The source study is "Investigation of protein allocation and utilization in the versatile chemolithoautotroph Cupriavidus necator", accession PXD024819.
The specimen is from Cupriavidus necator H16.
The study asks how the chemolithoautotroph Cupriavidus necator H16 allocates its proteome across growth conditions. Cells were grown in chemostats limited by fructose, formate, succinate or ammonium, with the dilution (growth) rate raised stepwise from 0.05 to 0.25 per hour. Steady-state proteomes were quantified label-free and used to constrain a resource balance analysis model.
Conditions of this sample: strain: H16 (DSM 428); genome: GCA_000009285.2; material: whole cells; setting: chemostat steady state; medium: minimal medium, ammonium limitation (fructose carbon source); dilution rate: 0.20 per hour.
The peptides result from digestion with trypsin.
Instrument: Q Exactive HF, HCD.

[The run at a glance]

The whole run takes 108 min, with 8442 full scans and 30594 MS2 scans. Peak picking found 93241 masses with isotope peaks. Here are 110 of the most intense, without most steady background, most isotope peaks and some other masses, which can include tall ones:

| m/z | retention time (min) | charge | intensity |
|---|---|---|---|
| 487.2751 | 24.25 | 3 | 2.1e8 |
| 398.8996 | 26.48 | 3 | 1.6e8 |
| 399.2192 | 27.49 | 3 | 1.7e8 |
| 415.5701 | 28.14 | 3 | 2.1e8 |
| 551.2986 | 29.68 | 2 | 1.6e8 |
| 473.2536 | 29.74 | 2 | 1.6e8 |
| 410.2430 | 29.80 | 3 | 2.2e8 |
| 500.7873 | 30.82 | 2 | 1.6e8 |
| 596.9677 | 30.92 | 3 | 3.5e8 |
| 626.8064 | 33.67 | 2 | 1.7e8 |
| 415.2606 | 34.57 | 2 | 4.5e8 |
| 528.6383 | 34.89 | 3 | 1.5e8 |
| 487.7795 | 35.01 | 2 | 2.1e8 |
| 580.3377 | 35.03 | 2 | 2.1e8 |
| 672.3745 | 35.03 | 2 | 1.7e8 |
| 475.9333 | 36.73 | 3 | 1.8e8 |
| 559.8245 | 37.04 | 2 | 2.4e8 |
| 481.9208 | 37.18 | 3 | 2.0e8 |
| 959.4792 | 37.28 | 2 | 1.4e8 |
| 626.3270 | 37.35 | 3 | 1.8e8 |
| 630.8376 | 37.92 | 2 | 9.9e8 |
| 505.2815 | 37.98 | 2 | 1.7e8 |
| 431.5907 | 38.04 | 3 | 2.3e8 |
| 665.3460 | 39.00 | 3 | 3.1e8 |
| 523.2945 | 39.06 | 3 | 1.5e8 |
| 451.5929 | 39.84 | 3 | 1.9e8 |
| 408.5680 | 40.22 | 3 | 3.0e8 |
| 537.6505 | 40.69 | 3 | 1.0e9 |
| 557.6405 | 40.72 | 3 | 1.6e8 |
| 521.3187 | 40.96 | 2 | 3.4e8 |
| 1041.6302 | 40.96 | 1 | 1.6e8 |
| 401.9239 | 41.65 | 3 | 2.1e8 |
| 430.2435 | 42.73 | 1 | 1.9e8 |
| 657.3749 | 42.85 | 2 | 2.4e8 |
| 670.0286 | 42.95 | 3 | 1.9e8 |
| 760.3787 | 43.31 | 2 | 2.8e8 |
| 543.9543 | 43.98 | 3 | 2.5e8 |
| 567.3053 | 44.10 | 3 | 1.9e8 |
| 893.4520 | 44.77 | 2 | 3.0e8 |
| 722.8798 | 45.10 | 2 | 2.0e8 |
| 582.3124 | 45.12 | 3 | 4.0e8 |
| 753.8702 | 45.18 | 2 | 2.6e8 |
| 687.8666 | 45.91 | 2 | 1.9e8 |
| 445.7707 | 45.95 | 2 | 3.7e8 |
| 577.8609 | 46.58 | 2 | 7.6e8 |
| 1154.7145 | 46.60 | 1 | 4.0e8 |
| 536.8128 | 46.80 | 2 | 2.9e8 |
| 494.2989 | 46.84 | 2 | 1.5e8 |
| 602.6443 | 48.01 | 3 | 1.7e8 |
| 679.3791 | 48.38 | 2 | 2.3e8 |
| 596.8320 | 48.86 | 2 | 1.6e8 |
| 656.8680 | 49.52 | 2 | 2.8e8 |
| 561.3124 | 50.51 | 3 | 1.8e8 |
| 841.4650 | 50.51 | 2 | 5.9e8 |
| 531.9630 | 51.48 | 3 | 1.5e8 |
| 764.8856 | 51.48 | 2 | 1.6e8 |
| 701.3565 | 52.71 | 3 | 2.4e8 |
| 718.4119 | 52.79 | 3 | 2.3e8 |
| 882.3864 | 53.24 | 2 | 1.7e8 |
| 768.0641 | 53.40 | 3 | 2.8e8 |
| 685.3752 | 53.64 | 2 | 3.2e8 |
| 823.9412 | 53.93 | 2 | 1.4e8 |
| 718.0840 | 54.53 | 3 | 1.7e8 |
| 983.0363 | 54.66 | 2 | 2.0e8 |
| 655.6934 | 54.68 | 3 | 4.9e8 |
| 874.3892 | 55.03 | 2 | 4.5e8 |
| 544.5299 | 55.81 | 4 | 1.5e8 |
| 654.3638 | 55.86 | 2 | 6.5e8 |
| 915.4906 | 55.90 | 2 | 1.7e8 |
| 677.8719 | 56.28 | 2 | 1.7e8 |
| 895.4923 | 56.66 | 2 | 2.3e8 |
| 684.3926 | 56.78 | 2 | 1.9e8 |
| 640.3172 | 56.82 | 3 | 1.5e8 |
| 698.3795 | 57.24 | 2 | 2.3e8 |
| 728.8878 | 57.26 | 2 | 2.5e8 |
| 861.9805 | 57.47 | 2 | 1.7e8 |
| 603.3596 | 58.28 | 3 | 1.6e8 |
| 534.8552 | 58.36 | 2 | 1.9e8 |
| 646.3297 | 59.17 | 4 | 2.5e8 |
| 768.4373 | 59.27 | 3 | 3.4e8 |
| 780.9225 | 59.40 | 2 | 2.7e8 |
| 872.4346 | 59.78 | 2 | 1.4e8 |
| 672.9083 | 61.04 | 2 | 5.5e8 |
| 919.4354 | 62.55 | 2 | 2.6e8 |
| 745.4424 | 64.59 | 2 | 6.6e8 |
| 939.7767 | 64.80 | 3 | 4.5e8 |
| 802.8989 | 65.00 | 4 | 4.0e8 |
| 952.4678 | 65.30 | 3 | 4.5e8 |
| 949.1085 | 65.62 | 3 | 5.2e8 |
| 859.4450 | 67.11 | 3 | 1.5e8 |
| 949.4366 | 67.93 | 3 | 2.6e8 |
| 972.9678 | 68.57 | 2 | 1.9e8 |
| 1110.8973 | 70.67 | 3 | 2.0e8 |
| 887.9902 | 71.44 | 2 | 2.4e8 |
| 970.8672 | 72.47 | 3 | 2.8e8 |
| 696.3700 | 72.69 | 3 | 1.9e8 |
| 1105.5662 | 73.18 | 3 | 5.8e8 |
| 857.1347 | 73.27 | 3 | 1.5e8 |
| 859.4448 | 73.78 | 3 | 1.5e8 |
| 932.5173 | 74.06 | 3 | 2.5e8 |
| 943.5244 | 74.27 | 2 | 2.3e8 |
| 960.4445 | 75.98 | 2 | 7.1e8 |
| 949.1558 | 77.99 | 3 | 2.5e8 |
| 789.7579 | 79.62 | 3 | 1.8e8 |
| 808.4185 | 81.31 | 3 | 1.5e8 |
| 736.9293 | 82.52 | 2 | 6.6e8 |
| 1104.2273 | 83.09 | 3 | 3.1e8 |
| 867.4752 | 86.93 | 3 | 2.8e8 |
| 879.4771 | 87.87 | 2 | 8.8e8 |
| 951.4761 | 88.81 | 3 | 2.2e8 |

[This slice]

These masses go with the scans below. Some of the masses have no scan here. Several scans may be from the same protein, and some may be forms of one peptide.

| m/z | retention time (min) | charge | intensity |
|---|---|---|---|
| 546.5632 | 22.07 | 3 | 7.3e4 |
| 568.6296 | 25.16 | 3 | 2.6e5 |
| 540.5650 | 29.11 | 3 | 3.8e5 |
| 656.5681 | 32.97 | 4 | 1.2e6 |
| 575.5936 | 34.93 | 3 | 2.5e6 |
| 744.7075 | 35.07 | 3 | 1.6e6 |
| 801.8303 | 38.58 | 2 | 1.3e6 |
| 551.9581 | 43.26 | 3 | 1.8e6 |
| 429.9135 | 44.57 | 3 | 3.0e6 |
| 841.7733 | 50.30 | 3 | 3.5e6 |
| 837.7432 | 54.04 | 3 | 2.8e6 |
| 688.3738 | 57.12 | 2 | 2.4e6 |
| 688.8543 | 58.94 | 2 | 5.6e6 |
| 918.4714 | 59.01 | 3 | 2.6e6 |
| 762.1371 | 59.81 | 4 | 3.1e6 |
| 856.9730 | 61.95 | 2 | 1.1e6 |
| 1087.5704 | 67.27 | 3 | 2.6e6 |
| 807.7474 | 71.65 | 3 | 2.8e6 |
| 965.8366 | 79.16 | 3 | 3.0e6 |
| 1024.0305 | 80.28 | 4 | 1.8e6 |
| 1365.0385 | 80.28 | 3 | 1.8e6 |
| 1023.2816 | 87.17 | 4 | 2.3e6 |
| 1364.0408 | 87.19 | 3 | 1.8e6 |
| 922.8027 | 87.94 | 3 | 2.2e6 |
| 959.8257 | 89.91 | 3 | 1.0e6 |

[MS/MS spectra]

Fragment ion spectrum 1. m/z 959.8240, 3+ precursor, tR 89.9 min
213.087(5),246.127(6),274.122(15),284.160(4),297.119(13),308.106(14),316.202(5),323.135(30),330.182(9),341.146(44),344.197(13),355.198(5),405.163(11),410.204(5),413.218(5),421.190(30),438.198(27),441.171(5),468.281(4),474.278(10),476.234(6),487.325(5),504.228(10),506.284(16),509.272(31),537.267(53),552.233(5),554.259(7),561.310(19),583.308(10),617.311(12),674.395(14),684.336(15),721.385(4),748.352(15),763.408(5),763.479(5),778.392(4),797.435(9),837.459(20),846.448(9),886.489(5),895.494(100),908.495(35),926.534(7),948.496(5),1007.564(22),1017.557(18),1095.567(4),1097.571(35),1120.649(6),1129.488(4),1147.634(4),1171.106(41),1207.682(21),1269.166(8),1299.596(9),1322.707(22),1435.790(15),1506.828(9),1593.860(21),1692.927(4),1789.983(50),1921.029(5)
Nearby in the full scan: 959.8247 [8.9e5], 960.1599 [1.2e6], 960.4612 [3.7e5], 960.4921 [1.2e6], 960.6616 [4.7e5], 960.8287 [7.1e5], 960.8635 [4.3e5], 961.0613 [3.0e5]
Possible peptides:
1. (pyro)-QTQPVFC(cam)LMPVSALDSLVAYLSGGGRK 99%
Ions assigned: y18^2+ 895.494; b5 537.267; y18 1789.983; b3 341.146; y22^2+ 1171.106; y21^2+ 1097.571; y9 908.495; a5 509.272; b3-18 323.135; FC(cam)L internal 421.190; b4 438.198; y13 1322.707; y10 1007.564; y12 1207.682; y16 1593.860; y8 837.459; y6 561.310; y20^2+ 1017.557; y14 1435.790; PVFC(cam)LM internal 748.352; C(cam)L internal 274.122; b6 684.336; y7 674.395; FC(cam) internal 308.106; PVF internal 344.197; PVFC(cam)L internal 617.311; C(cam)LM internal 405.163; y5 474.278; PVSALD internal 583.308; PVFC(cam) internal 504.228; y24^3+ 846.448; y16^2+ 797.435; y15 1506.828; y24^2+ 1269.166; C(cam)L-28 internal 246.127; y11 1120.649; b2 213.087; y19 1921.029; FC(cam)LM internal 552.233; PVSA internal 355.198; a4 410.204; y18-18^2+ 886.489; PVSAL internal 468.281; PVS internal 284.160; y17 1692.927

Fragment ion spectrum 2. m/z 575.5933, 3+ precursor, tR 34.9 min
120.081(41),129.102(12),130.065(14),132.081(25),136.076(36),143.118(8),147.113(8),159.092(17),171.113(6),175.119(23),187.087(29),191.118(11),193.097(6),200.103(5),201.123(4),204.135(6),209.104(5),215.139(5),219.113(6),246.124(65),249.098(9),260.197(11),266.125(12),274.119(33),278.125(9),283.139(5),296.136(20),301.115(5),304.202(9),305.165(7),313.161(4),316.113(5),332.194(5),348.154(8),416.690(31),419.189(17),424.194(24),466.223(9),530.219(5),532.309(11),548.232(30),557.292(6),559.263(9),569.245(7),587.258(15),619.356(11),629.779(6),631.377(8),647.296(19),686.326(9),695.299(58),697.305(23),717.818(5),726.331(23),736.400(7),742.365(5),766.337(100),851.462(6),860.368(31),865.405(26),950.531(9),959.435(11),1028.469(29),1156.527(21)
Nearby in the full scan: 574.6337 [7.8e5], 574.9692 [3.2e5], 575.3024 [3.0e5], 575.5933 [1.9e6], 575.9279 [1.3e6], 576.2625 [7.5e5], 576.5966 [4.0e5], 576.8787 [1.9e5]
Possible peptides:
1. SWSAHQYVAFEDER 99%
Ions assigned: y6 766.337; a2 246.124; y5 695.299; F immonium 120.081; Y immonium 136.076; b2 274.119; b7 860.368; y4 548.232; y8 1028.469; y7 865.405; SAHQ internal 424.194; y12^2+ 726.331; y1 175.119; b6 697.305; y9 1156.527; SAH internal 296.136; y10^2+ 647.296; y3 419.189; W immonium 159.092; HQ internal 266.125; AF-28 internal 191.118; b8 959.435; SAH-18 internal 278.125; y5^2+ 348.154; b5 569.245; AF internal 219.113; y12-17^2+ 717.818; AH internal 209.104; y4-18 530.219
Probably co-isolated: VANDAAGVATGYVTVQGK/3 at m/z 574.30, with y1 147.113; b2 171.113; y2 204.135; y3 332.194; y5 532.309; y6 631.377; y8 851.462

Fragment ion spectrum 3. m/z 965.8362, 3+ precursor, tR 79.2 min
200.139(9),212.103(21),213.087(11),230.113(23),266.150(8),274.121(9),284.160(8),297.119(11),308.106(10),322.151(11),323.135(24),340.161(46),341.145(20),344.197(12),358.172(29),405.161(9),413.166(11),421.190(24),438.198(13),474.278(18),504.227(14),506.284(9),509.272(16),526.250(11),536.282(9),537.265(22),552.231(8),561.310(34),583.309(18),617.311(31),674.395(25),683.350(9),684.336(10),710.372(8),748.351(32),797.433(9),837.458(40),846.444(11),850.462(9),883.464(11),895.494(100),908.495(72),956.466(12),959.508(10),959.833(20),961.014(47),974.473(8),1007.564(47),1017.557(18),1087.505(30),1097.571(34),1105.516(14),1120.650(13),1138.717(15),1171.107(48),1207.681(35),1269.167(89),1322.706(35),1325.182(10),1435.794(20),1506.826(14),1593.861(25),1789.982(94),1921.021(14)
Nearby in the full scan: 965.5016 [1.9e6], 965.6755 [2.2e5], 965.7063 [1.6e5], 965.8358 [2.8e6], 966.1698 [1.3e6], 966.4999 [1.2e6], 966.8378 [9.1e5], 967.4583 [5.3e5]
Possible peptides:
1. QTQPVFC(cam)LMPVSALDSLVAYLSGGGRK selected as M+1 99%
Ions assigned: y18^2+ 895.494; y18 1789.982; y24^2+ 1269.167; y9 908.495; y22^2+ 1171.107; y19^2+ 961.014; y10 1007.564; b3-18 340.161; y8 837.458; y12 1207.681; y13 1322.706; y21^2+ 1097.571; y6 561.310; PVFC(cam)LM internal 748.351; PVFC(cam)L internal 617.311; b9-18 1087.505; b3 358.172; y7 674.395; y16 1593.861; FC(cam)L internal 421.190; b2 230.113; b5-17 537.265; b2-18 212.103; b3-17 341.145; p-17^3+ 959.833; y14 1435.794; PVSALD internal 583.309; y5 474.278; y20^2+ 1017.557; y15 1506.826; PVFC(cam) internal 504.227; b9 1105.516; y19 1921.021; b4-17 438.198; y11 1120.650; b8-18 956.466; PVF internal 344.197; b2-17 213.087; y24^3+ 846.444; b6-17 684.336; FC(cam) internal 308.106; y16^2+ 797.433; b5-18 536.282; C(cam)LM internal 405.161; b6-18 683.350; C(cam)L internal 274.121; PVS-18 internal 266.150; PVS internal 284.160; FC(cam)LM internal 552.231; b8 974.473

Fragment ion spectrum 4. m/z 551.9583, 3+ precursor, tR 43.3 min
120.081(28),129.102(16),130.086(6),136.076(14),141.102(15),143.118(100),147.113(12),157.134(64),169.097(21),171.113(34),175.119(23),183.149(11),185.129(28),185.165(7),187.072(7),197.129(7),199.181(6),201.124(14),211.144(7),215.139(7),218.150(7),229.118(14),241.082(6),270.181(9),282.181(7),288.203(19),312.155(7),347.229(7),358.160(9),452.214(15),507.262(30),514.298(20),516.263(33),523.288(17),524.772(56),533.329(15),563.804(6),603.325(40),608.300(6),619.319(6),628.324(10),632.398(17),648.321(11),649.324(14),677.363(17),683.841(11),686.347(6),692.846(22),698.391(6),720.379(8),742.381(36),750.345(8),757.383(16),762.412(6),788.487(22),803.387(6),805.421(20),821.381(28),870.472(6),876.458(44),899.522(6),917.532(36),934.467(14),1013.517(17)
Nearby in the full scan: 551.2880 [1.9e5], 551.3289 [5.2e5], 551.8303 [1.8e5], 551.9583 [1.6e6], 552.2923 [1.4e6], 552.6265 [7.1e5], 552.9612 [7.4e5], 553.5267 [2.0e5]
Possible peptides:
1. GIVEELHAQYPELR 99%
Ions assigned: a2 143.118; y7 876.458; y12^2+ 742.381; b2 171.113; y8^2+ 507.262; y1 175.119; y11^2+ 692.846; y4 514.298; y6 805.421; y2 288.203; y8 1013.517; y5 677.363; Y immonium 136.076; b12^2+ 683.841; y10^2+ 628.324; VEE internal 358.160; b3 270.181; y9^2+ 563.804; b11^2+ 619.319
Probably co-isolated: AIEGVVSVLSK/2 at m/z 551.33, with y1 147.113; b2 185.129; y3 347.229; y5 533.329; y6 632.398; y8 788.487; y9 917.532

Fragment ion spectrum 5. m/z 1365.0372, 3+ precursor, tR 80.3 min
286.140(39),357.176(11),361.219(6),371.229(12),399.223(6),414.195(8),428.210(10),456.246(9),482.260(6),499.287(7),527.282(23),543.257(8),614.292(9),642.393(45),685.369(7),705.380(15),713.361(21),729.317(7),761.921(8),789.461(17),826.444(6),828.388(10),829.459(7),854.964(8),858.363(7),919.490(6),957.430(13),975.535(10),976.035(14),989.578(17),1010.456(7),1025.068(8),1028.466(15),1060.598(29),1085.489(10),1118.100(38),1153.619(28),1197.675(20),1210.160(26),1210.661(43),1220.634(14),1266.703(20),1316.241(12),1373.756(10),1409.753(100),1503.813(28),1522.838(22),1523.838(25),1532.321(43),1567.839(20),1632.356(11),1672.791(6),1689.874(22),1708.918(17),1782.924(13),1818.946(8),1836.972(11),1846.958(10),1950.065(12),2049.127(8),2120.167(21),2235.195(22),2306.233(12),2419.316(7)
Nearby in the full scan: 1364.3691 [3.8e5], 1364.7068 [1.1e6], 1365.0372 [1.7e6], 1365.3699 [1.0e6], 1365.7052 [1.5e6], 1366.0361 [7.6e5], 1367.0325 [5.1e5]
Possible peptides:
1. VADIGAWDEAGPYDVILAN(deam)AVLQWLPDHASLFPALVSR selected as M+2 90%
Ions assigned: y13 1409.753; y6 642.393; y22^2+ M+1 1210.661; y28^2+ 1532.321; b3 286.140; y20^2+ 1118.100; y21^2+ 1153.619; y27^2+ 1503.813; y22^2+ 1210.160; y14 M+1 1523.838; b6 527.282; y14 1522.838; y20 2235.195; y31^2+ 1689.874; y19 2120.167; b7 713.361; y23^2+ 1266.703; y29^2+ 1567.839; y11 1197.675; y9 989.578; y15 1708.918; y7 789.461; y13^2+ 705.380; b10 1028.466; y17^2+ M+1 976.035; y32^2+ 1782.924; b9 957.430; a4 371.229; y21 2306.233; y17 1950.065; y24^2+ 1316.241; y30^2+ 1632.356; y16 1836.972; ADIG internal 357.176; b11 1085.489; b8 828.388; y25^2+ 1373.756; y34^2+ 1846.958; y17^2+ 975.535; b5 456.246; y18 2049.127; y18^2+ 1025.068; y14^2+ 761.921; y15^2+ 854.964; b10-18 1010.456; a7 685.369; a6 499.287; y22 2419.316; b4 399.223; b16 1672.791; y3 361.219

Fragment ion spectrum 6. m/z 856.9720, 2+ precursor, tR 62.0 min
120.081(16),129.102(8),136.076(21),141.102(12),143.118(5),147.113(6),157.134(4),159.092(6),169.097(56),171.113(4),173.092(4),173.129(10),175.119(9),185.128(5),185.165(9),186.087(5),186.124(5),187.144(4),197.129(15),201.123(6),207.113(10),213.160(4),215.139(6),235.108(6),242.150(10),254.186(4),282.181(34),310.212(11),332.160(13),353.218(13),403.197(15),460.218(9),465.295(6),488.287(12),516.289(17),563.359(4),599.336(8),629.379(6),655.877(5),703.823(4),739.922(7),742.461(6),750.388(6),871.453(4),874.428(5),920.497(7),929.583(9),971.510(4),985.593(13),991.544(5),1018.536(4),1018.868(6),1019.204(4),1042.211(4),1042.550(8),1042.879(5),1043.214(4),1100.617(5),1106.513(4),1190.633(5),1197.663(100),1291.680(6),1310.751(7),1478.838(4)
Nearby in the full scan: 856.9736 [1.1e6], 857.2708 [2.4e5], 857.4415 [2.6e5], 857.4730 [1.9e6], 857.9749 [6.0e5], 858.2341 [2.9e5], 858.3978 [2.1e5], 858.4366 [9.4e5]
Possible peptides:
1. AYPALPDGSVLLPFPR 99%
Ions assigned: b12 1197.663; PA internal 169.097; PAL internal 282.181; Y immonium 136.076; F immonium 120.081; b4 403.197; b3 332.160; PA-28 internal 141.102; a2 207.113; y1 175.119; VL-28 internal 185.165; y11^2+ 599.336; y14^2+ 739.922; y12 1310.751; y6 742.461; b2 235.108; y5 629.379; AL internal 185.128; y12^2+ 655.877; y10 1100.617; VL internal 213.160; y14 1478.838; AL-28 internal 157.134

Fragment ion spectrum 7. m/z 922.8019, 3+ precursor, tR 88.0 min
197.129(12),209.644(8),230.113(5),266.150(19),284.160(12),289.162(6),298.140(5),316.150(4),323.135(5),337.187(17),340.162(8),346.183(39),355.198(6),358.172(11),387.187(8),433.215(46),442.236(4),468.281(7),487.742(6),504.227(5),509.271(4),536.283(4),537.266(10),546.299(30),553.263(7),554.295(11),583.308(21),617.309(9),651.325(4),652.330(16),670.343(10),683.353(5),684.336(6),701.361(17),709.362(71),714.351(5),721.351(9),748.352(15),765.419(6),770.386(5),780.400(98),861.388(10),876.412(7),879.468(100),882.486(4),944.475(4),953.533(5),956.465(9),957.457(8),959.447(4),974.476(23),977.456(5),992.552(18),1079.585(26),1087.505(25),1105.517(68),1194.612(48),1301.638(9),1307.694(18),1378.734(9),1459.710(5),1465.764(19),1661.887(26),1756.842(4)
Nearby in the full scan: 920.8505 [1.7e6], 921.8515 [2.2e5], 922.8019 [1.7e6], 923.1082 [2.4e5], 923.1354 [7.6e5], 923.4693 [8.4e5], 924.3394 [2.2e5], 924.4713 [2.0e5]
Possible peptides:
1. QTQPVFC(cam)LMPVSALDSLVAYLSGGGR 99%
Ions assigned: y9 879.468; y8 780.400; y7 709.362; b9 1105.517; y12 1194.612; y5 433.215; y4 346.183; y6 546.299; y17 1661.887; y11 1079.585; b9-18 1087.505; b8 974.476; PVSALD internal 583.308; y15 1465.764; PVS-18 internal 266.150; y10 992.552; y13 1307.694; b6 701.361; PVFC(cam)LM internal 748.352; PV internal 197.129; PVS internal 284.160; b5 554.295; b3 358.172; b5-17 537.266; b7 861.388; b11 1301.638; b8-18 956.465; PVFC(cam)L internal 617.309; y14 1378.734; b3-18 340.162; b8-17 957.457; SALD internal 387.187; PVSAL internal 468.281; b6-17 684.336; y3 289.162; PVSA internal 355.198; LDS-18 internal 298.140; b13 1459.710; b6-18 683.353; b2 230.113; PVFC(cam) internal 504.227; b5-18 536.283; b16-18 1756.842; LDS internal 316.150

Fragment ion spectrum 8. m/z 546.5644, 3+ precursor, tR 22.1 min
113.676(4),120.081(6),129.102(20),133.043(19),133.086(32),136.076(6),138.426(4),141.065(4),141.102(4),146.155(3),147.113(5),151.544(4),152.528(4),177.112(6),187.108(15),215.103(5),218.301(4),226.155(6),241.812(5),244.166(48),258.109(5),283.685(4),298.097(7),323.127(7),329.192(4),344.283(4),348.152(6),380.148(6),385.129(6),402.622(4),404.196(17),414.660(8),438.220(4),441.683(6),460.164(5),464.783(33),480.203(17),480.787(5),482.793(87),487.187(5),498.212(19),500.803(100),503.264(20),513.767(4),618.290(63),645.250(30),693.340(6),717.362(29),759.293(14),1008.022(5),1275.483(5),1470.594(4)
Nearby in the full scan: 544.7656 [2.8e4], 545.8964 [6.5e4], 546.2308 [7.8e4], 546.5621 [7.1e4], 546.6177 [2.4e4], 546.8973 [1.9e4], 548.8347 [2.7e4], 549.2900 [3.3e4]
Possible peptides:
1. C(cam)HSIM(ox)NC(cam)VDVC(cam)PK selected as M+2 99%
Ions assigned: y5 618.290; y2 244.166; b5 645.250; y6 717.362; y1-18 129.102; y4 503.264; b4 498.212; a1 133.043; y3 404.196; b4-18 480.203; VD-28 internal 187.108; b6 759.293; b2 298.097; b5^2+ 323.127; y2-18 226.155; b3 385.129; b6^2+ 380.148; y1 147.113; b7^2+ 460.164; VD internal 215.103

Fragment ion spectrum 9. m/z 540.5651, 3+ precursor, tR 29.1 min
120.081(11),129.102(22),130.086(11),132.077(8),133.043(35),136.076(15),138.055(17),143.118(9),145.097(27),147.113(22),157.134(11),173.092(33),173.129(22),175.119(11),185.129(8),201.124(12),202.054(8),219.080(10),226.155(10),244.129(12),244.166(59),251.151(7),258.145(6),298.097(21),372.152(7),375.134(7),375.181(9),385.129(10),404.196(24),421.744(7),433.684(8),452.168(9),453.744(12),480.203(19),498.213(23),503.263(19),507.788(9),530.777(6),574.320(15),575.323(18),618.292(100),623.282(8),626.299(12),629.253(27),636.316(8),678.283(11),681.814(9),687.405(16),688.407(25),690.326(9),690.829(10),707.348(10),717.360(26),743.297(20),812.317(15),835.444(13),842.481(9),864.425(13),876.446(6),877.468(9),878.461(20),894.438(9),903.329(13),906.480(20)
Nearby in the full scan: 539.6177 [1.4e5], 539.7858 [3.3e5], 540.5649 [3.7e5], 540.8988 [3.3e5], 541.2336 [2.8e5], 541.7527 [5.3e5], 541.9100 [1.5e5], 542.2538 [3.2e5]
Possible peptides:
1. C(cam)HSIMNC(cam)VDVC(cam)PK 99%
Ions assigned: y5 618.292; y2 244.166; a1 133.043; b5 629.253; y6 717.360; y3 404.196; b4 498.213; SI-28 internal 173.129; y1-18 129.102; y1 147.113; b2 298.097; b6 743.297; y4 503.263; b4-18 480.203; b7 903.329; SI internal 201.124; y1-17 130.086; b3 385.129; y2-18 226.155; b7^2+ 452.168; b6^2+ 372.152; C(cam)VD internal 375.134

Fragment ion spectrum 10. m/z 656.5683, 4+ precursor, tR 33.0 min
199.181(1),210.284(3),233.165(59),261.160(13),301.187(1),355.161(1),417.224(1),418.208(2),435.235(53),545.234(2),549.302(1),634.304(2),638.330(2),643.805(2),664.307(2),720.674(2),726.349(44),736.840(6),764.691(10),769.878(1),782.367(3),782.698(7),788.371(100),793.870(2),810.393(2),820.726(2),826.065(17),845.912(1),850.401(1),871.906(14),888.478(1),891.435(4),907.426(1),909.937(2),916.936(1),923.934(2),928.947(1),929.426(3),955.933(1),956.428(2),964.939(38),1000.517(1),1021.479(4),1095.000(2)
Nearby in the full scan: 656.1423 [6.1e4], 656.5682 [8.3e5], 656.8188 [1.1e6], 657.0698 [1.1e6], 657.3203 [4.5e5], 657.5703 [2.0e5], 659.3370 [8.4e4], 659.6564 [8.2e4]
Possible peptides:
1. FIADSRDQATNERLDNLNDPYR 99%
Ions assigned: y20^3+ 788.371; a2 233.165; y3 435.235; y18^3+ 726.349; y21^3+ 826.065; b2 261.160; y19^3+ 764.691; y7 891.435; b16^2+ 923.934; y15^2+ 909.937; y13^2+ 810.393; y3-17 418.208; y5 664.307; y10^2+ 638.330; y14^2+ 845.912; y3-18 417.224

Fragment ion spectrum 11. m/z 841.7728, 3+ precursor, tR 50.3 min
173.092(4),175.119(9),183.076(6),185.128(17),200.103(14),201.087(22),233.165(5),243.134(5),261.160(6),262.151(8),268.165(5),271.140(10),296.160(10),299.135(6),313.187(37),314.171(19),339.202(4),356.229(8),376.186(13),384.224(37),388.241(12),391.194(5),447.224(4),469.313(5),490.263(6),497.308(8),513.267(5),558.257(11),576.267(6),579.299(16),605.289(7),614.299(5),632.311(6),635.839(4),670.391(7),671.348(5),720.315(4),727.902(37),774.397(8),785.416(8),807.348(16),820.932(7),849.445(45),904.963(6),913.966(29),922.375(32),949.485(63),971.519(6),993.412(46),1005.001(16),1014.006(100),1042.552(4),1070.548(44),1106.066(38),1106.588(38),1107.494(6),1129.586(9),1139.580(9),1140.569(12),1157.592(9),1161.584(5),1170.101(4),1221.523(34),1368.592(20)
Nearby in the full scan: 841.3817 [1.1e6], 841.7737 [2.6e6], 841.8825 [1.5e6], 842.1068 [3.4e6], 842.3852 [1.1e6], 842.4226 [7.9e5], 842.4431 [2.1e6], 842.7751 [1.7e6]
Possible peptides:
1. LAQAIEAEGADLAIPVTLDEDGRR 99%
Ions assigned: y19^2+ 1014.006; y18^2+ 949.485; y16^2+ 849.445; y20^2+ 1070.548; y21^2+ 1106.066; y13^2+ 727.902; b4 384.224; b3 313.187; y17^2+ 913.966; EA internal 201.087; AIE internal 314.171; b2 185.128; y10^2+ 579.299; y19-18^2+ 1005.001; AQ internal 200.103; y10-17 1140.569; y3 388.241; AQA internal 271.140; b3-17 296.160; y10 1157.592; y1 175.119; y10-18 1139.580; a4 356.229; b5 497.308; y14^2+ 785.416; y15^2+ 820.932; y17-18^2+ 904.963; y5 632.311; EA-18 internal 183.076; a5 469.313; y5-18 614.299; y22-17^2+ 1161.584; y4-18^2+ 243.134; y11^2+ 635.839; EA-28 internal 173.092; y22^2+ 1170.101

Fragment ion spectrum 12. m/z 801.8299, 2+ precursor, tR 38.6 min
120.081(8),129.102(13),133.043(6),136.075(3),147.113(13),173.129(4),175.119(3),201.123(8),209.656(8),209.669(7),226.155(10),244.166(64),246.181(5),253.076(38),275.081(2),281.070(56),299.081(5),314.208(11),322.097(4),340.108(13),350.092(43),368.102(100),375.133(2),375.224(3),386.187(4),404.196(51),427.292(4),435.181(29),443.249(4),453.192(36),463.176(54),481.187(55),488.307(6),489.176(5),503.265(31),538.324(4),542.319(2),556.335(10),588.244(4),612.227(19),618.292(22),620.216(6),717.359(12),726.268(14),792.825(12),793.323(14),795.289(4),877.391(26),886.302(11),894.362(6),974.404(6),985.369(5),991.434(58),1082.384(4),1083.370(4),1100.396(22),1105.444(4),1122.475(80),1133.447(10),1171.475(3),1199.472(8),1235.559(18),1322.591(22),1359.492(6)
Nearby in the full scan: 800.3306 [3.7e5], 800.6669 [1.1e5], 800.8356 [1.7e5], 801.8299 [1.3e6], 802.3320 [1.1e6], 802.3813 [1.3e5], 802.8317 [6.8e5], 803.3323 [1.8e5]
Compared with scan 9, this peptide measures about 17.03 Da lighter. Recurring here: scan 9's y1, y2, y3, y4, y5 and y6. Shifted by that mass: that scan's b2 to 281.070, b3 to 368.102, b4 to 481.187, b5 to 612.227, b6 to 726.268.
Possible peptides:
1. C(pyrocam)HSIMNC(cam)VDVC(cam)PK 75%
Ions assigned: b3 368.102; y9 1122.475; y2 244.166; y8 991.434; b2 281.070; b4 481.187; b4-18 463.176; y3 404.196; b3-18 350.092; a2 253.076; a4 453.192; y4 503.265; y7 877.391; b9 1100.396; y5 618.292; y11 1322.591; b5 612.227; y10 1235.559; p-17^2+ 793.323; b6 726.268; y1-18 129.102; a3 340.108; y1 147.113; y6 717.359; p-18^2+ 792.825; b7 886.302; y2-18 226.155; b10 1199.472; SI internal 201.123; C(cam) immonium 133.043; b11 1359.492; y8-17 974.404; NC(cam)VD internal 489.176; b8 985.369; b9-17 1083.370; y9-17 1105.444; SI-28 internal 173.129; y3-18 386.187; b9-18 1082.384; a10 1171.475; C(cam)VD internal 375.133; NC(cam) internal 275.081

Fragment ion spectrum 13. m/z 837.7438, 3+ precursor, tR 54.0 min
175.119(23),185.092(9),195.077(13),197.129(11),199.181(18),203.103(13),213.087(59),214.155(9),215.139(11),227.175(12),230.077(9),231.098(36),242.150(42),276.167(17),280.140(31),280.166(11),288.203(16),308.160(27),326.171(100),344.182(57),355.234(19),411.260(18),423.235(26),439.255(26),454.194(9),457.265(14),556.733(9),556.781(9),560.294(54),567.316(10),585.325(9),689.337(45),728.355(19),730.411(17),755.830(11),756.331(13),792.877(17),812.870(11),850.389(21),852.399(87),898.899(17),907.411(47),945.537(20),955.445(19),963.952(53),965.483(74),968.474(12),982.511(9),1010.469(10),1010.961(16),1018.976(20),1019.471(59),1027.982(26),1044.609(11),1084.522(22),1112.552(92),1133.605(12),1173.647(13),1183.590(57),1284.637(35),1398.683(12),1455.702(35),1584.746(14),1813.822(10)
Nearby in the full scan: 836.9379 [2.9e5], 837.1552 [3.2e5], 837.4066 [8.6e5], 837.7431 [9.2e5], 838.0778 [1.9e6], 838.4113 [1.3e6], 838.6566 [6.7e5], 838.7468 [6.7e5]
Possible peptides:
1. ETLLQLNDEGNTAFLYEHFTR 99%
Ions assigned: b3-18 326.171; y8 1112.552; y6 852.399; y7 965.483; b2-18 213.087; y17-17^2+ 1019.471; y9 1183.590; b3 344.182; y4 560.294; y16^2+ 963.952; y15^2+ 907.411; y5 689.337; LQ internal 242.150; b2 231.098; y12 1455.702; y10 1284.637; y17^2+ 1027.982; b4-18 439.255; y3 423.235; y1 175.119; y18^2+ 1084.522; y14^2+ 850.389; y17-18^2+ 1018.976; y16-17^2+ 955.445; y12^2+ 728.355; LLQ internal 355.234; LL-28 internal 199.181; y13^2+ 792.877; y15-17^2+ 898.899; y2 276.167; y13 1584.746; b4 457.265; a2 203.103; LL internal 227.175; y11 1398.683; TL-18 internal 197.129; TL internal 215.139; y15 1813.822; b5-18 567.316; ND internal 230.077; b5 585.325; LQ-28 internal 214.155; y8^2+ 556.781

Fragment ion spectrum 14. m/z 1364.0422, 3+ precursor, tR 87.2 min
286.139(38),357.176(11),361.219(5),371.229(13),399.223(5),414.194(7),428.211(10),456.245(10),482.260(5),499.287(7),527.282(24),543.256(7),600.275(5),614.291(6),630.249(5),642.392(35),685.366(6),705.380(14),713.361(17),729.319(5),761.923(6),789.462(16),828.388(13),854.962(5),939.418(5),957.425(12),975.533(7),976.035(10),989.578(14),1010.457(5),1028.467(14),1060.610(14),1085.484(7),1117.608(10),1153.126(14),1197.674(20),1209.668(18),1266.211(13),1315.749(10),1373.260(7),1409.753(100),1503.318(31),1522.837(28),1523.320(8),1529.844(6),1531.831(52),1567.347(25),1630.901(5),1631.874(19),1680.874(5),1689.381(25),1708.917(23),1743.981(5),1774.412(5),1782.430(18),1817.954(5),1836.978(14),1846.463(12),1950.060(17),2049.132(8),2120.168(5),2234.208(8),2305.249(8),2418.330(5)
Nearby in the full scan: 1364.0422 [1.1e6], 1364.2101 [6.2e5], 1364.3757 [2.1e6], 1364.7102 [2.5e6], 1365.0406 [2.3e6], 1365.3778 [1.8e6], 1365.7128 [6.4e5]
Possible peptides:
1. VADIGAWDEAGPYDVILANAVLQWLPDHASLFPALVSR 99%
Ions assigned: y13 1409.753; y28^2+ 1531.831; b3 286.139; y6 642.392; y27^2+ 1503.318; y14 1522.837; y29^2+ 1567.347; y31^2+ 1689.381; b6 527.282; y15 1708.917; y11 1197.674; y30^2+ 1631.874; y22^2+ 1209.668; y32^2+ 1782.430; b7 713.361; y17 1950.060; y7 789.462; y13^2+ 705.380; y10 1060.610; b10 1028.467; y9 989.578; y16 1836.978; y21^2+ 1153.126; a4 371.229; y23^2+ 1266.211; b8 828.388; y34^2+ 1846.463; b9 957.425; ADIG internal 357.176; b5 456.245; y17^2+ M+1 976.035; y20^2+ 1117.608; y24^2+ 1315.749; y20 2234.208; y18 2049.132; y28-17^2+ 1523.320; y21 2305.249; b11 1085.484; a6 499.287; y25^2+ 1373.260; y17^2+ 975.533; y14^2+ 761.923; a7 685.366; y19 2120.168; y15^2+ 854.962; b10-18 1010.457; b9-18 939.418; b4 399.223; y22 2418.330; y3 361.219; y31-17^2+ 1680.874

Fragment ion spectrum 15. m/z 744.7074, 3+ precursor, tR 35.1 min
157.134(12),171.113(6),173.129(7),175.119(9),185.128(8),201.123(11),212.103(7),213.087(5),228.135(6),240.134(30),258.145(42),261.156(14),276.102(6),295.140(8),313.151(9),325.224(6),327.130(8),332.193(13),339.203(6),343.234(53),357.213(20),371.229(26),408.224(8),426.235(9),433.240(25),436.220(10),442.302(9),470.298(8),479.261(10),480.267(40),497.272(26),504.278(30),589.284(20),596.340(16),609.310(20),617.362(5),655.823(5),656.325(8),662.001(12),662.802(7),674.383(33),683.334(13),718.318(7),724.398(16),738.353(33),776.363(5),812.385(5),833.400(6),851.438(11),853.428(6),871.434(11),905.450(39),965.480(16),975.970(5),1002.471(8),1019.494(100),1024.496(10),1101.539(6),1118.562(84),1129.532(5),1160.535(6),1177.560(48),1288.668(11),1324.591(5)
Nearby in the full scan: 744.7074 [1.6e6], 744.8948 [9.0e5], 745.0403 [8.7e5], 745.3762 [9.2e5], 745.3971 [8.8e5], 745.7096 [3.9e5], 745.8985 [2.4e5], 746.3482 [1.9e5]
Possible peptides:
1. LAPGGTLAVQM(ox)PDNLEEPAHR 99%
Ions assigned: y10 1177.560; y4 480.267; y6 738.353; b6 497.272; y10^2+ 589.284; y5 609.310; y8 965.480; y19^3+ 683.334; a2 157.134; y7 851.438; b6-18 479.261; y19^2+ 1024.496; y1 175.119; PGGT internal 313.151; PGGTL internal 426.235; b2 185.128; PDN internal 327.130; PGG internal 212.103; y12-17^2+ 718.318; y11^2+ 662.802; y10-17 1160.535; b4 339.203; y11 1324.591; y13^2+ 776.363; y18^2+ 975.970

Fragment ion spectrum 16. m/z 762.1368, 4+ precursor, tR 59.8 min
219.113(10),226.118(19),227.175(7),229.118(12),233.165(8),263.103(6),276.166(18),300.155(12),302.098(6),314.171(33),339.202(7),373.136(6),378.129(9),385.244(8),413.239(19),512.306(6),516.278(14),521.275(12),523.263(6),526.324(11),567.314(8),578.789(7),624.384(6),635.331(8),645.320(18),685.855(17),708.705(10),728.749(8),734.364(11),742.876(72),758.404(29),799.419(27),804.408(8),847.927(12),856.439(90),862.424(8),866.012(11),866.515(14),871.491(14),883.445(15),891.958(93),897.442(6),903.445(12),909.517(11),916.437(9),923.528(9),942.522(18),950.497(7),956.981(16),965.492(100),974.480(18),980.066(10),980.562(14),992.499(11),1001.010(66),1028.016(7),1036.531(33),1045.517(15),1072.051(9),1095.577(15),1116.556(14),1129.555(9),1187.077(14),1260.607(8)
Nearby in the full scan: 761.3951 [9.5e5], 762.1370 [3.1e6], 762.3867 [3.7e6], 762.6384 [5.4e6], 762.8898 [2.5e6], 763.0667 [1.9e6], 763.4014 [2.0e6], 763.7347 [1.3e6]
Possible peptides:
1. LAEVLFDDAAAFANINTLDELRTHETR 99%
Ions assigned: y16^2+ 965.492; y15^2+ 891.958; y14^2+ 856.439; y12^2+ 742.876; y17^2+ 1001.010; y18^2+ 1036.531; b3 314.171; y6 799.419; b4 413.239; b9 974.480; y2 276.166; y11^2+ 685.855; y16-17^2+ 956.981; b10 1045.517; y15-17^2+ 883.445; b11 1116.556; y21^2+ 1187.077; y8^2+ 521.275; b8 903.445; EV internal 229.118; y14-17^2+ 847.927; AEV internal 300.155; y17-17^2+ 992.499; b5 526.324; y12-17^2+ 734.364; AF internal 219.113; FDD internal 378.129; y20^2+ 1129.555; y19^2+ 1072.051; y10^2+ 635.331; y22^2+ 1260.607; a4 385.244; y18-17^2+ 1028.016; y9^2+ 578.789; DDAA internal 373.136; FD internal 263.103; DDA internal 302.098

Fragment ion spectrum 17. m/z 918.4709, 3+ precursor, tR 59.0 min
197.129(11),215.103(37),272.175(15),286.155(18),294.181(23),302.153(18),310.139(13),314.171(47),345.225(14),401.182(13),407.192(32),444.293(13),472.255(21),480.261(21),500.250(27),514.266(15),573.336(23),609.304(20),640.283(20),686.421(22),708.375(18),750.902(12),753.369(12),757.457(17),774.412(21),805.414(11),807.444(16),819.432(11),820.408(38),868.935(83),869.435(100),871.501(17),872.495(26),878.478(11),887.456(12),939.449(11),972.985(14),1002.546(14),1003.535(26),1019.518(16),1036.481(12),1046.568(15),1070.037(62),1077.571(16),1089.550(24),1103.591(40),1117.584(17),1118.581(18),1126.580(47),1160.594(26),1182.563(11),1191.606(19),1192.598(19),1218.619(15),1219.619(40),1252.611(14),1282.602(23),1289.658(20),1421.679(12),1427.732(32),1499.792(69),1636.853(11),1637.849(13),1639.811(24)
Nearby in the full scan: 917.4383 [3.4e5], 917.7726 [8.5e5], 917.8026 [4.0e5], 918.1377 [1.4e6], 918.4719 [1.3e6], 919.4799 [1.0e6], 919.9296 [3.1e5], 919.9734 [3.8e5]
Possible peptides:
1. VDVWLTTYHHPLADGPAAVVEWFK selected as M+2 99%
Ions assigned: y14 1499.792; y19^2+ 1070.037; y20^2+ 1126.580; b3 314.171; y21^2+ 1219.619; y10 1103.591; b2 215.103; b4 500.250; y2 294.181; y3 480.261; a4 472.255; y12 1289.658; y4 609.304; VW internal 286.155; y5 708.375; y20-18^2+ 1117.584; y6 807.444; y18^2+ 1019.518; DVWL internal 514.266; y9 1046.568; y11 1218.619; b18^2+ 972.985; b10 1252.611; DVW internal 401.182; y15 M+1 1637.849; y16^2+ 887.456; y15 1636.853; y7 878.478

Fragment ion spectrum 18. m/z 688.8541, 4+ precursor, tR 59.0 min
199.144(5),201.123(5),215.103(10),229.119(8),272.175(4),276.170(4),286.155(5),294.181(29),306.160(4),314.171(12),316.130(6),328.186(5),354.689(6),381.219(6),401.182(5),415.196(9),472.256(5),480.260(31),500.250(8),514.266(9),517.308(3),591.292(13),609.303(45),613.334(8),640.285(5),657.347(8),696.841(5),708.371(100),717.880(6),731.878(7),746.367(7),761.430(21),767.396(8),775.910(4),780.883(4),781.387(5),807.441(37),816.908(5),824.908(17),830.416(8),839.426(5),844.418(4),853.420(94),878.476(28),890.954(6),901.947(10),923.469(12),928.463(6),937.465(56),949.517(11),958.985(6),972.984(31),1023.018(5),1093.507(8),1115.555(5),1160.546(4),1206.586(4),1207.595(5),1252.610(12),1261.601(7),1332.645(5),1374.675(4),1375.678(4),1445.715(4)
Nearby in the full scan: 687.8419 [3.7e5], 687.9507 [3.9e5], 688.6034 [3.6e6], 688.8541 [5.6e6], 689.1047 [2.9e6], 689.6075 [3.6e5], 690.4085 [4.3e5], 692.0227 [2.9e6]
Possible peptides:
1. VDVWLTTYHHPLADGPAAVVEWFK selected as M+1 99%
Ions assigned: y5 708.371; b15^2+ 853.420; b17^2+ 937.465; y4 609.303; y6 807.441; b18^2+ 972.984; y3 480.260; y2 294.181; y7 878.476; b14^2+ 824.908; y4-18 591.292; b3 314.171; b10 1252.610; y8 949.517; b16^2+ 901.947; b2 215.103; VEW internal 415.196; DVWL internal 514.266; b13^2+ 767.396; VE internal 229.119; b4 500.250; b5 613.334; b12^2+ 731.878; y5^2+ 354.689; EW internal 316.130; b17-18^2+ 928.463; DVW internal 401.182; b9 1115.555; VV internal 199.144; VW internal 286.155; VVE internal 328.186; a4 472.256; VE-28 internal 201.123; b15-18^2+ 844.418; y2-18 276.170

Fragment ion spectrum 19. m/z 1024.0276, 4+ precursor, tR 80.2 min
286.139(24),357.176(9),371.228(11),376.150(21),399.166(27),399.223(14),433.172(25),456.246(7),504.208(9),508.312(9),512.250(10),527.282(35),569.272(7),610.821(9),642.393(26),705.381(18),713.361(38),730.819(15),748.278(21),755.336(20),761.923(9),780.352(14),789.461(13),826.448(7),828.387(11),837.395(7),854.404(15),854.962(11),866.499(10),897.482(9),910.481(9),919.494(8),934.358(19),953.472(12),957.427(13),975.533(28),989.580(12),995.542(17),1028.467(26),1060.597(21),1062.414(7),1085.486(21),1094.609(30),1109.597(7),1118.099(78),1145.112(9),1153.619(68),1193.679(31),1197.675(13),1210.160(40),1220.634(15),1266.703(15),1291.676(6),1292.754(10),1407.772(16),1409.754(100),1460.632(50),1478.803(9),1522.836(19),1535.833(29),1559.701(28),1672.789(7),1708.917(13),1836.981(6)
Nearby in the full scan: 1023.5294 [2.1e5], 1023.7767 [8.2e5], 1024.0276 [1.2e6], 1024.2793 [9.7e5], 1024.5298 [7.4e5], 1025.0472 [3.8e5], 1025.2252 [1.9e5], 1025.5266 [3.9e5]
Possible peptides:
1. VADIGAWDEAGPYDVILAN(deam)AVLQWLPDHASLFPALVSR selected as M+2 90%
Ions assigned: y13 1409.754; y20^2+ 1118.099; y21^2+ 1153.619; b14 1460.632; y22^2+ 1210.160; b7 713.361; b6 527.282; y17^2+ 975.533; b15 1559.701; y6 642.393; b10 1028.467; GPYD internal 433.172; b3 286.139; PYD internal 376.150; b11 1085.486; y14 1522.836; y13^2+ 705.381; y23^2+ 1266.703; b4 399.223; y11 1197.675; y7 789.461; y15 1708.917; b9 957.427; y9 989.580; a4 371.228; y15^2+ 854.962; b8 828.387; WLPD internal 512.250; y21-17^2+ 1145.112; ADIG internal 357.176; y14^2+ 761.923; y16-17^2+ 910.481; b5 456.246; b16 1672.789; y16 1836.981

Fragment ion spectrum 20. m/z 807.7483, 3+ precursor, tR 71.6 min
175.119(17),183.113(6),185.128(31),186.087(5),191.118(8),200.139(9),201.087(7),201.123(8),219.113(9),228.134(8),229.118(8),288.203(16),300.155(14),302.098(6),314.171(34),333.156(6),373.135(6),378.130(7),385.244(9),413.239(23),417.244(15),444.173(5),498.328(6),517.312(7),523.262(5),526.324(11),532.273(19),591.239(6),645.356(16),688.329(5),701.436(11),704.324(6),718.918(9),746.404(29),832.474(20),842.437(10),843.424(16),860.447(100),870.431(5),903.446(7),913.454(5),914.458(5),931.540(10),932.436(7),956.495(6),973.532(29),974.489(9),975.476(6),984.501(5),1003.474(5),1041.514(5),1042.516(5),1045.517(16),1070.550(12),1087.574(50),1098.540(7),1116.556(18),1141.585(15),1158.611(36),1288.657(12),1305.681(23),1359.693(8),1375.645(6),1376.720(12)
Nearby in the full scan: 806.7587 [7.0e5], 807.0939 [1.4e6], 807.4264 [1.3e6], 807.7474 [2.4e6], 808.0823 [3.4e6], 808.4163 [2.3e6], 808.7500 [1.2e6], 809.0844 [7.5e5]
Relative to scan 16, this peptide measures about 624.30 Da lighter. Shared peaks include scan 16's b3, b4, b5, b8, b9, b10 and b11. Moved by the same mass: that scan's y6 to 175.119 (y1 here).
Possible peptides:
1. LAEVLFDDAAAFANINTLDELR 99%
Ions assigned: y7 860.447; y9 1087.574; y10 1158.611; b3 314.171; b2 185.128; y6 746.404; y8 973.532; y11 1305.681; b4 413.239; y4 532.273; b11 1116.556; y1 175.119; y2 288.203; y5 645.356; b10 1045.517; y7-17 843.424; y3 417.244; y10-17 1141.585; AEV internal 300.155; y12 1376.720; y11-17 1288.657; y9-17 1070.550; b5 526.324; y7-18 842.437; a4 385.244; NI-28 internal 200.139; AF internal 219.113; b9 974.489; EV-28 internal 201.123; y12-17 1359.693; NI internal 228.134; AF-28 internal 191.118; EV internal 229.118; AE internal 201.087; b8 903.446; FDD internal 378.130; b11-18 1098.540; FAN internal 333.156; a5 498.328; y8-17 956.495; DDAA internal 373.135; DDA internal 302.098; AN internal 186.087

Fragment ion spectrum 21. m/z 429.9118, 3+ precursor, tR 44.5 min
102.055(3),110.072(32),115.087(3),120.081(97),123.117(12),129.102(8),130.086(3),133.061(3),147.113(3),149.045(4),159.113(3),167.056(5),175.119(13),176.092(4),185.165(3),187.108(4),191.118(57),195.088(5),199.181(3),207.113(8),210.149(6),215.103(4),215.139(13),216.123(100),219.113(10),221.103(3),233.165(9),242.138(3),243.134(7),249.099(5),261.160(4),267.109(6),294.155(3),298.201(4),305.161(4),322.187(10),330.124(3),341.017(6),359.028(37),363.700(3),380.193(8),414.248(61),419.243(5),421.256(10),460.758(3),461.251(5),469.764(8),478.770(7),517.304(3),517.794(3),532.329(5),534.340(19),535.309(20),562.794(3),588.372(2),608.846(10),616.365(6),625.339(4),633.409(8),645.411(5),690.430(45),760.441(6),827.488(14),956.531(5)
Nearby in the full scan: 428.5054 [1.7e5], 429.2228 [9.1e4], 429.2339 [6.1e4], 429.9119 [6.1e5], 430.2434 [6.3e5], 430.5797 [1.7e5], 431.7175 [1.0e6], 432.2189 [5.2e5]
Possible peptides:
1. AFLEHGVLVFR 99%
Ions assigned: F immonium 120.081; y7^2+ 414.248; a2 191.118; y6 690.430; H immonium 110.072; y9^2+ 535.309; y4 534.340; y7 827.488; y1 175.119; LE-28 internal 215.139; y2 322.187; y3 421.256; b2 219.113; y10^2+ 608.846; FL-28 internal 233.165; y5 633.409; LEH internal 380.193; y8-18^2+ 469.764; y8^2+ 478.770; LE internal 243.134; EH internal 267.109; y8 956.531; HG internal 195.088; EH-18 internal 249.099; y2-17 305.161; FL internal 261.160; E immonium 102.055; HGV internal 294.155

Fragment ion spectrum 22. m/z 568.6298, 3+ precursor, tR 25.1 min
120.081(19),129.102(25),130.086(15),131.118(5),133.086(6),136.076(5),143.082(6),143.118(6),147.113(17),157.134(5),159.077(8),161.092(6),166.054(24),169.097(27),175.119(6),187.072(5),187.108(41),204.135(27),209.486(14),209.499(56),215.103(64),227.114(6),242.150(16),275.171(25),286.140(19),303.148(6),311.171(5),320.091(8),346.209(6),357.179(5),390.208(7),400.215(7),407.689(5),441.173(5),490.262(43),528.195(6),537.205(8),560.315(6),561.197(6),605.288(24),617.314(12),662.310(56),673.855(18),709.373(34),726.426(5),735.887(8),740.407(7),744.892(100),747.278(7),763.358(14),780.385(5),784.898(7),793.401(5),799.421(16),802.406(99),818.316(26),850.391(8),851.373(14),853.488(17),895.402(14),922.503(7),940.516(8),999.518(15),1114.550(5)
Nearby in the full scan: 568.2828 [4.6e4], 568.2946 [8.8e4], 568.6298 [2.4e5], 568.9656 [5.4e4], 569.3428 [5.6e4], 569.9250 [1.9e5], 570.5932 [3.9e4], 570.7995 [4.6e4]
Possible peptides:
1. VDAAIRGGLSTGN(deam)GSAAGK selected as M+1 90%
Ions assigned: y17^2+ 744.892; y18^2+ 802.406; b2 215.103; y8 662.310; y6 490.262; a2 187.108; y16^2+ 709.373; y2 204.135; y1-18 129.102; y3 275.171; y7 605.288; b3 286.140; y15^2+ 673.855; b9 853.488; y1 147.113; y1-17 130.086; y9 763.358; y14^2+ 617.314; TG internal 159.077; b10 940.516; y17-18^2+ 735.887; y10 850.391; b8 740.407; b10-18 922.503; AA internal 143.082; y7^2+ 303.148; y4 346.209; b4 357.179; DA internal 187.072; y18-18^2+ 793.401

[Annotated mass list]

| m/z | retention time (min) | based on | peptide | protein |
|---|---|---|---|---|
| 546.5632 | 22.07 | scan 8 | C(cam)HSIM(ox)NC(cam)VDVC(cam)PK selected as M+2 | sdhB |
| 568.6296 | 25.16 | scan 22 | VDAAIRGGLSTGN(deam)GSAAGK selected as M+1 | lpxB |
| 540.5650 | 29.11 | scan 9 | C(cam)HSIMNC(cam)VDVC(cam)PK | sdhB |
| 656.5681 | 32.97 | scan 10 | FIADSRDQATNERLDNLNDPYR | sdhB |
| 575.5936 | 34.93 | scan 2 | SWSAHQYVAFEDER | Trans-aconitate 2-methyltransferase (Q0KFG2) |
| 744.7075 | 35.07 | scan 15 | LAPGGTLAVQM(ox)PDNLEEPAHR | Trans-aconitate 2-methyltransferase (Q0KFG2) |
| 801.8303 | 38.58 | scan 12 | C(pyrocam)HSIMNC(cam)VDVC(cam)PK (uncertain) | sdhB, if the peptide is right |
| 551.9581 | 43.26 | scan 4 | GIVEELHAQYPELR | lpxB |
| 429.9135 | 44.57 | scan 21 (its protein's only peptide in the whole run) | AFLEHGVLVFR | Probable taurine catabolism dioxygenase (Q0KC68) (rests on one peptide) |
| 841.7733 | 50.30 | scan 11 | LAQAIEAEGADLAIPVTLDEDGRR | mobA |
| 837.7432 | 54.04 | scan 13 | ETLLQLNDEGNTAFLYEHFTR | lpxB |
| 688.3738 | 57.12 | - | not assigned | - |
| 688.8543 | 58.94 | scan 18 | VDVWLTTYHHPLADGPAAVVEWFK selected as M+1 | Trans-aconitate 2-methyltransferase (Q0KFG2) |
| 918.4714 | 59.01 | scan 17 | VDVWLTTYHHPLADGPAAVVEWFK selected as M+2 | Trans-aconitate 2-methyltransferase (Q0KFG2) |
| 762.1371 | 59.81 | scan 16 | LAEVLFDDAAAFANINTLDELRTHETR | mobA |
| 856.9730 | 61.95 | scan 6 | AYPALPDGSVLLPFPR | Trans-aconitate 2-methyltransferase (Q0KFG2) |
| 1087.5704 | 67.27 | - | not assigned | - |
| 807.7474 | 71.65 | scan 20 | LAEVLFDDAAAFANINTLDELR | mobA |
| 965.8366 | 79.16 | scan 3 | QTQPVFC(cam)LMPVSALDSLVAYLSGGGRK selected as M+1 | mobA |
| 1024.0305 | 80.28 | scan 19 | VADIGAWDEAGPYDVILAN(deam)AVLQWLPDHASLFPALVSR selected as M+2 | Trans-aconitate 2-methyltransferase (Q0KFG2) |
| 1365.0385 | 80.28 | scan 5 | VADIGAWDEAGPYDVILAN(deam)AVLQWLPDHASLFPALVSR selected as M+2 | Trans-aconitate 2-methyltransferase (Q0KFG2) |
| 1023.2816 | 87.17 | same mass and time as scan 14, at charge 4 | VADIGAWDEAGPYDVILANAVLQWLPDHASLFPALVSR | Trans-aconitate 2-methyltransferase (Q0KFG2) |
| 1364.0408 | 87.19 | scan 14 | VADIGAWDEAGPYDVILANAVLQWLPDHASLFPALVSR | Trans-aconitate 2-methyltransferase (Q0KFG2) |
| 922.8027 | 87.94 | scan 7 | QTQPVFC(cam)LMPVSALDSLVAYLSGGGR | mobA |
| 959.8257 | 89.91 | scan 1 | (pyro)-QTQPVFC(cam)LMPVSALDSLVAYLSGGGRK | mobA |

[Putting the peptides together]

- Scans 1, 3, 7, 11, 16 and 20: 5 peptides of Molybdenum cofactor guanylyltransferase (mobA, Q0K8K6). These scans cover residues 113-163 and 173-199 of its 199 residues.
- Scans 2, 5, 6, 14, 15, 17, 18 and 19: 5 peptides of Trans-aconitate 2-methyltransferase (H16_A0107, Q0KFG2). These scans cover residues 2-15, 81-139, 181-204 and 234-249 of its 256 residues.
- Scans 4, 13 and 22: 3 peptides of Lipid-A-disaccharide synthase (lpxB, Q0KA29). These scans cover residues 2-20, 255-268 and 355-375 of its 402 residues.
- Scans 8, 9 and 10: 2 peptides of Succinate dehydrogenase iron-sulfur subunit (sdhB, Q0K8G0). These scans cover residues 176-197 and 201-213 of its 233 residues. Scan 12 may belong here too.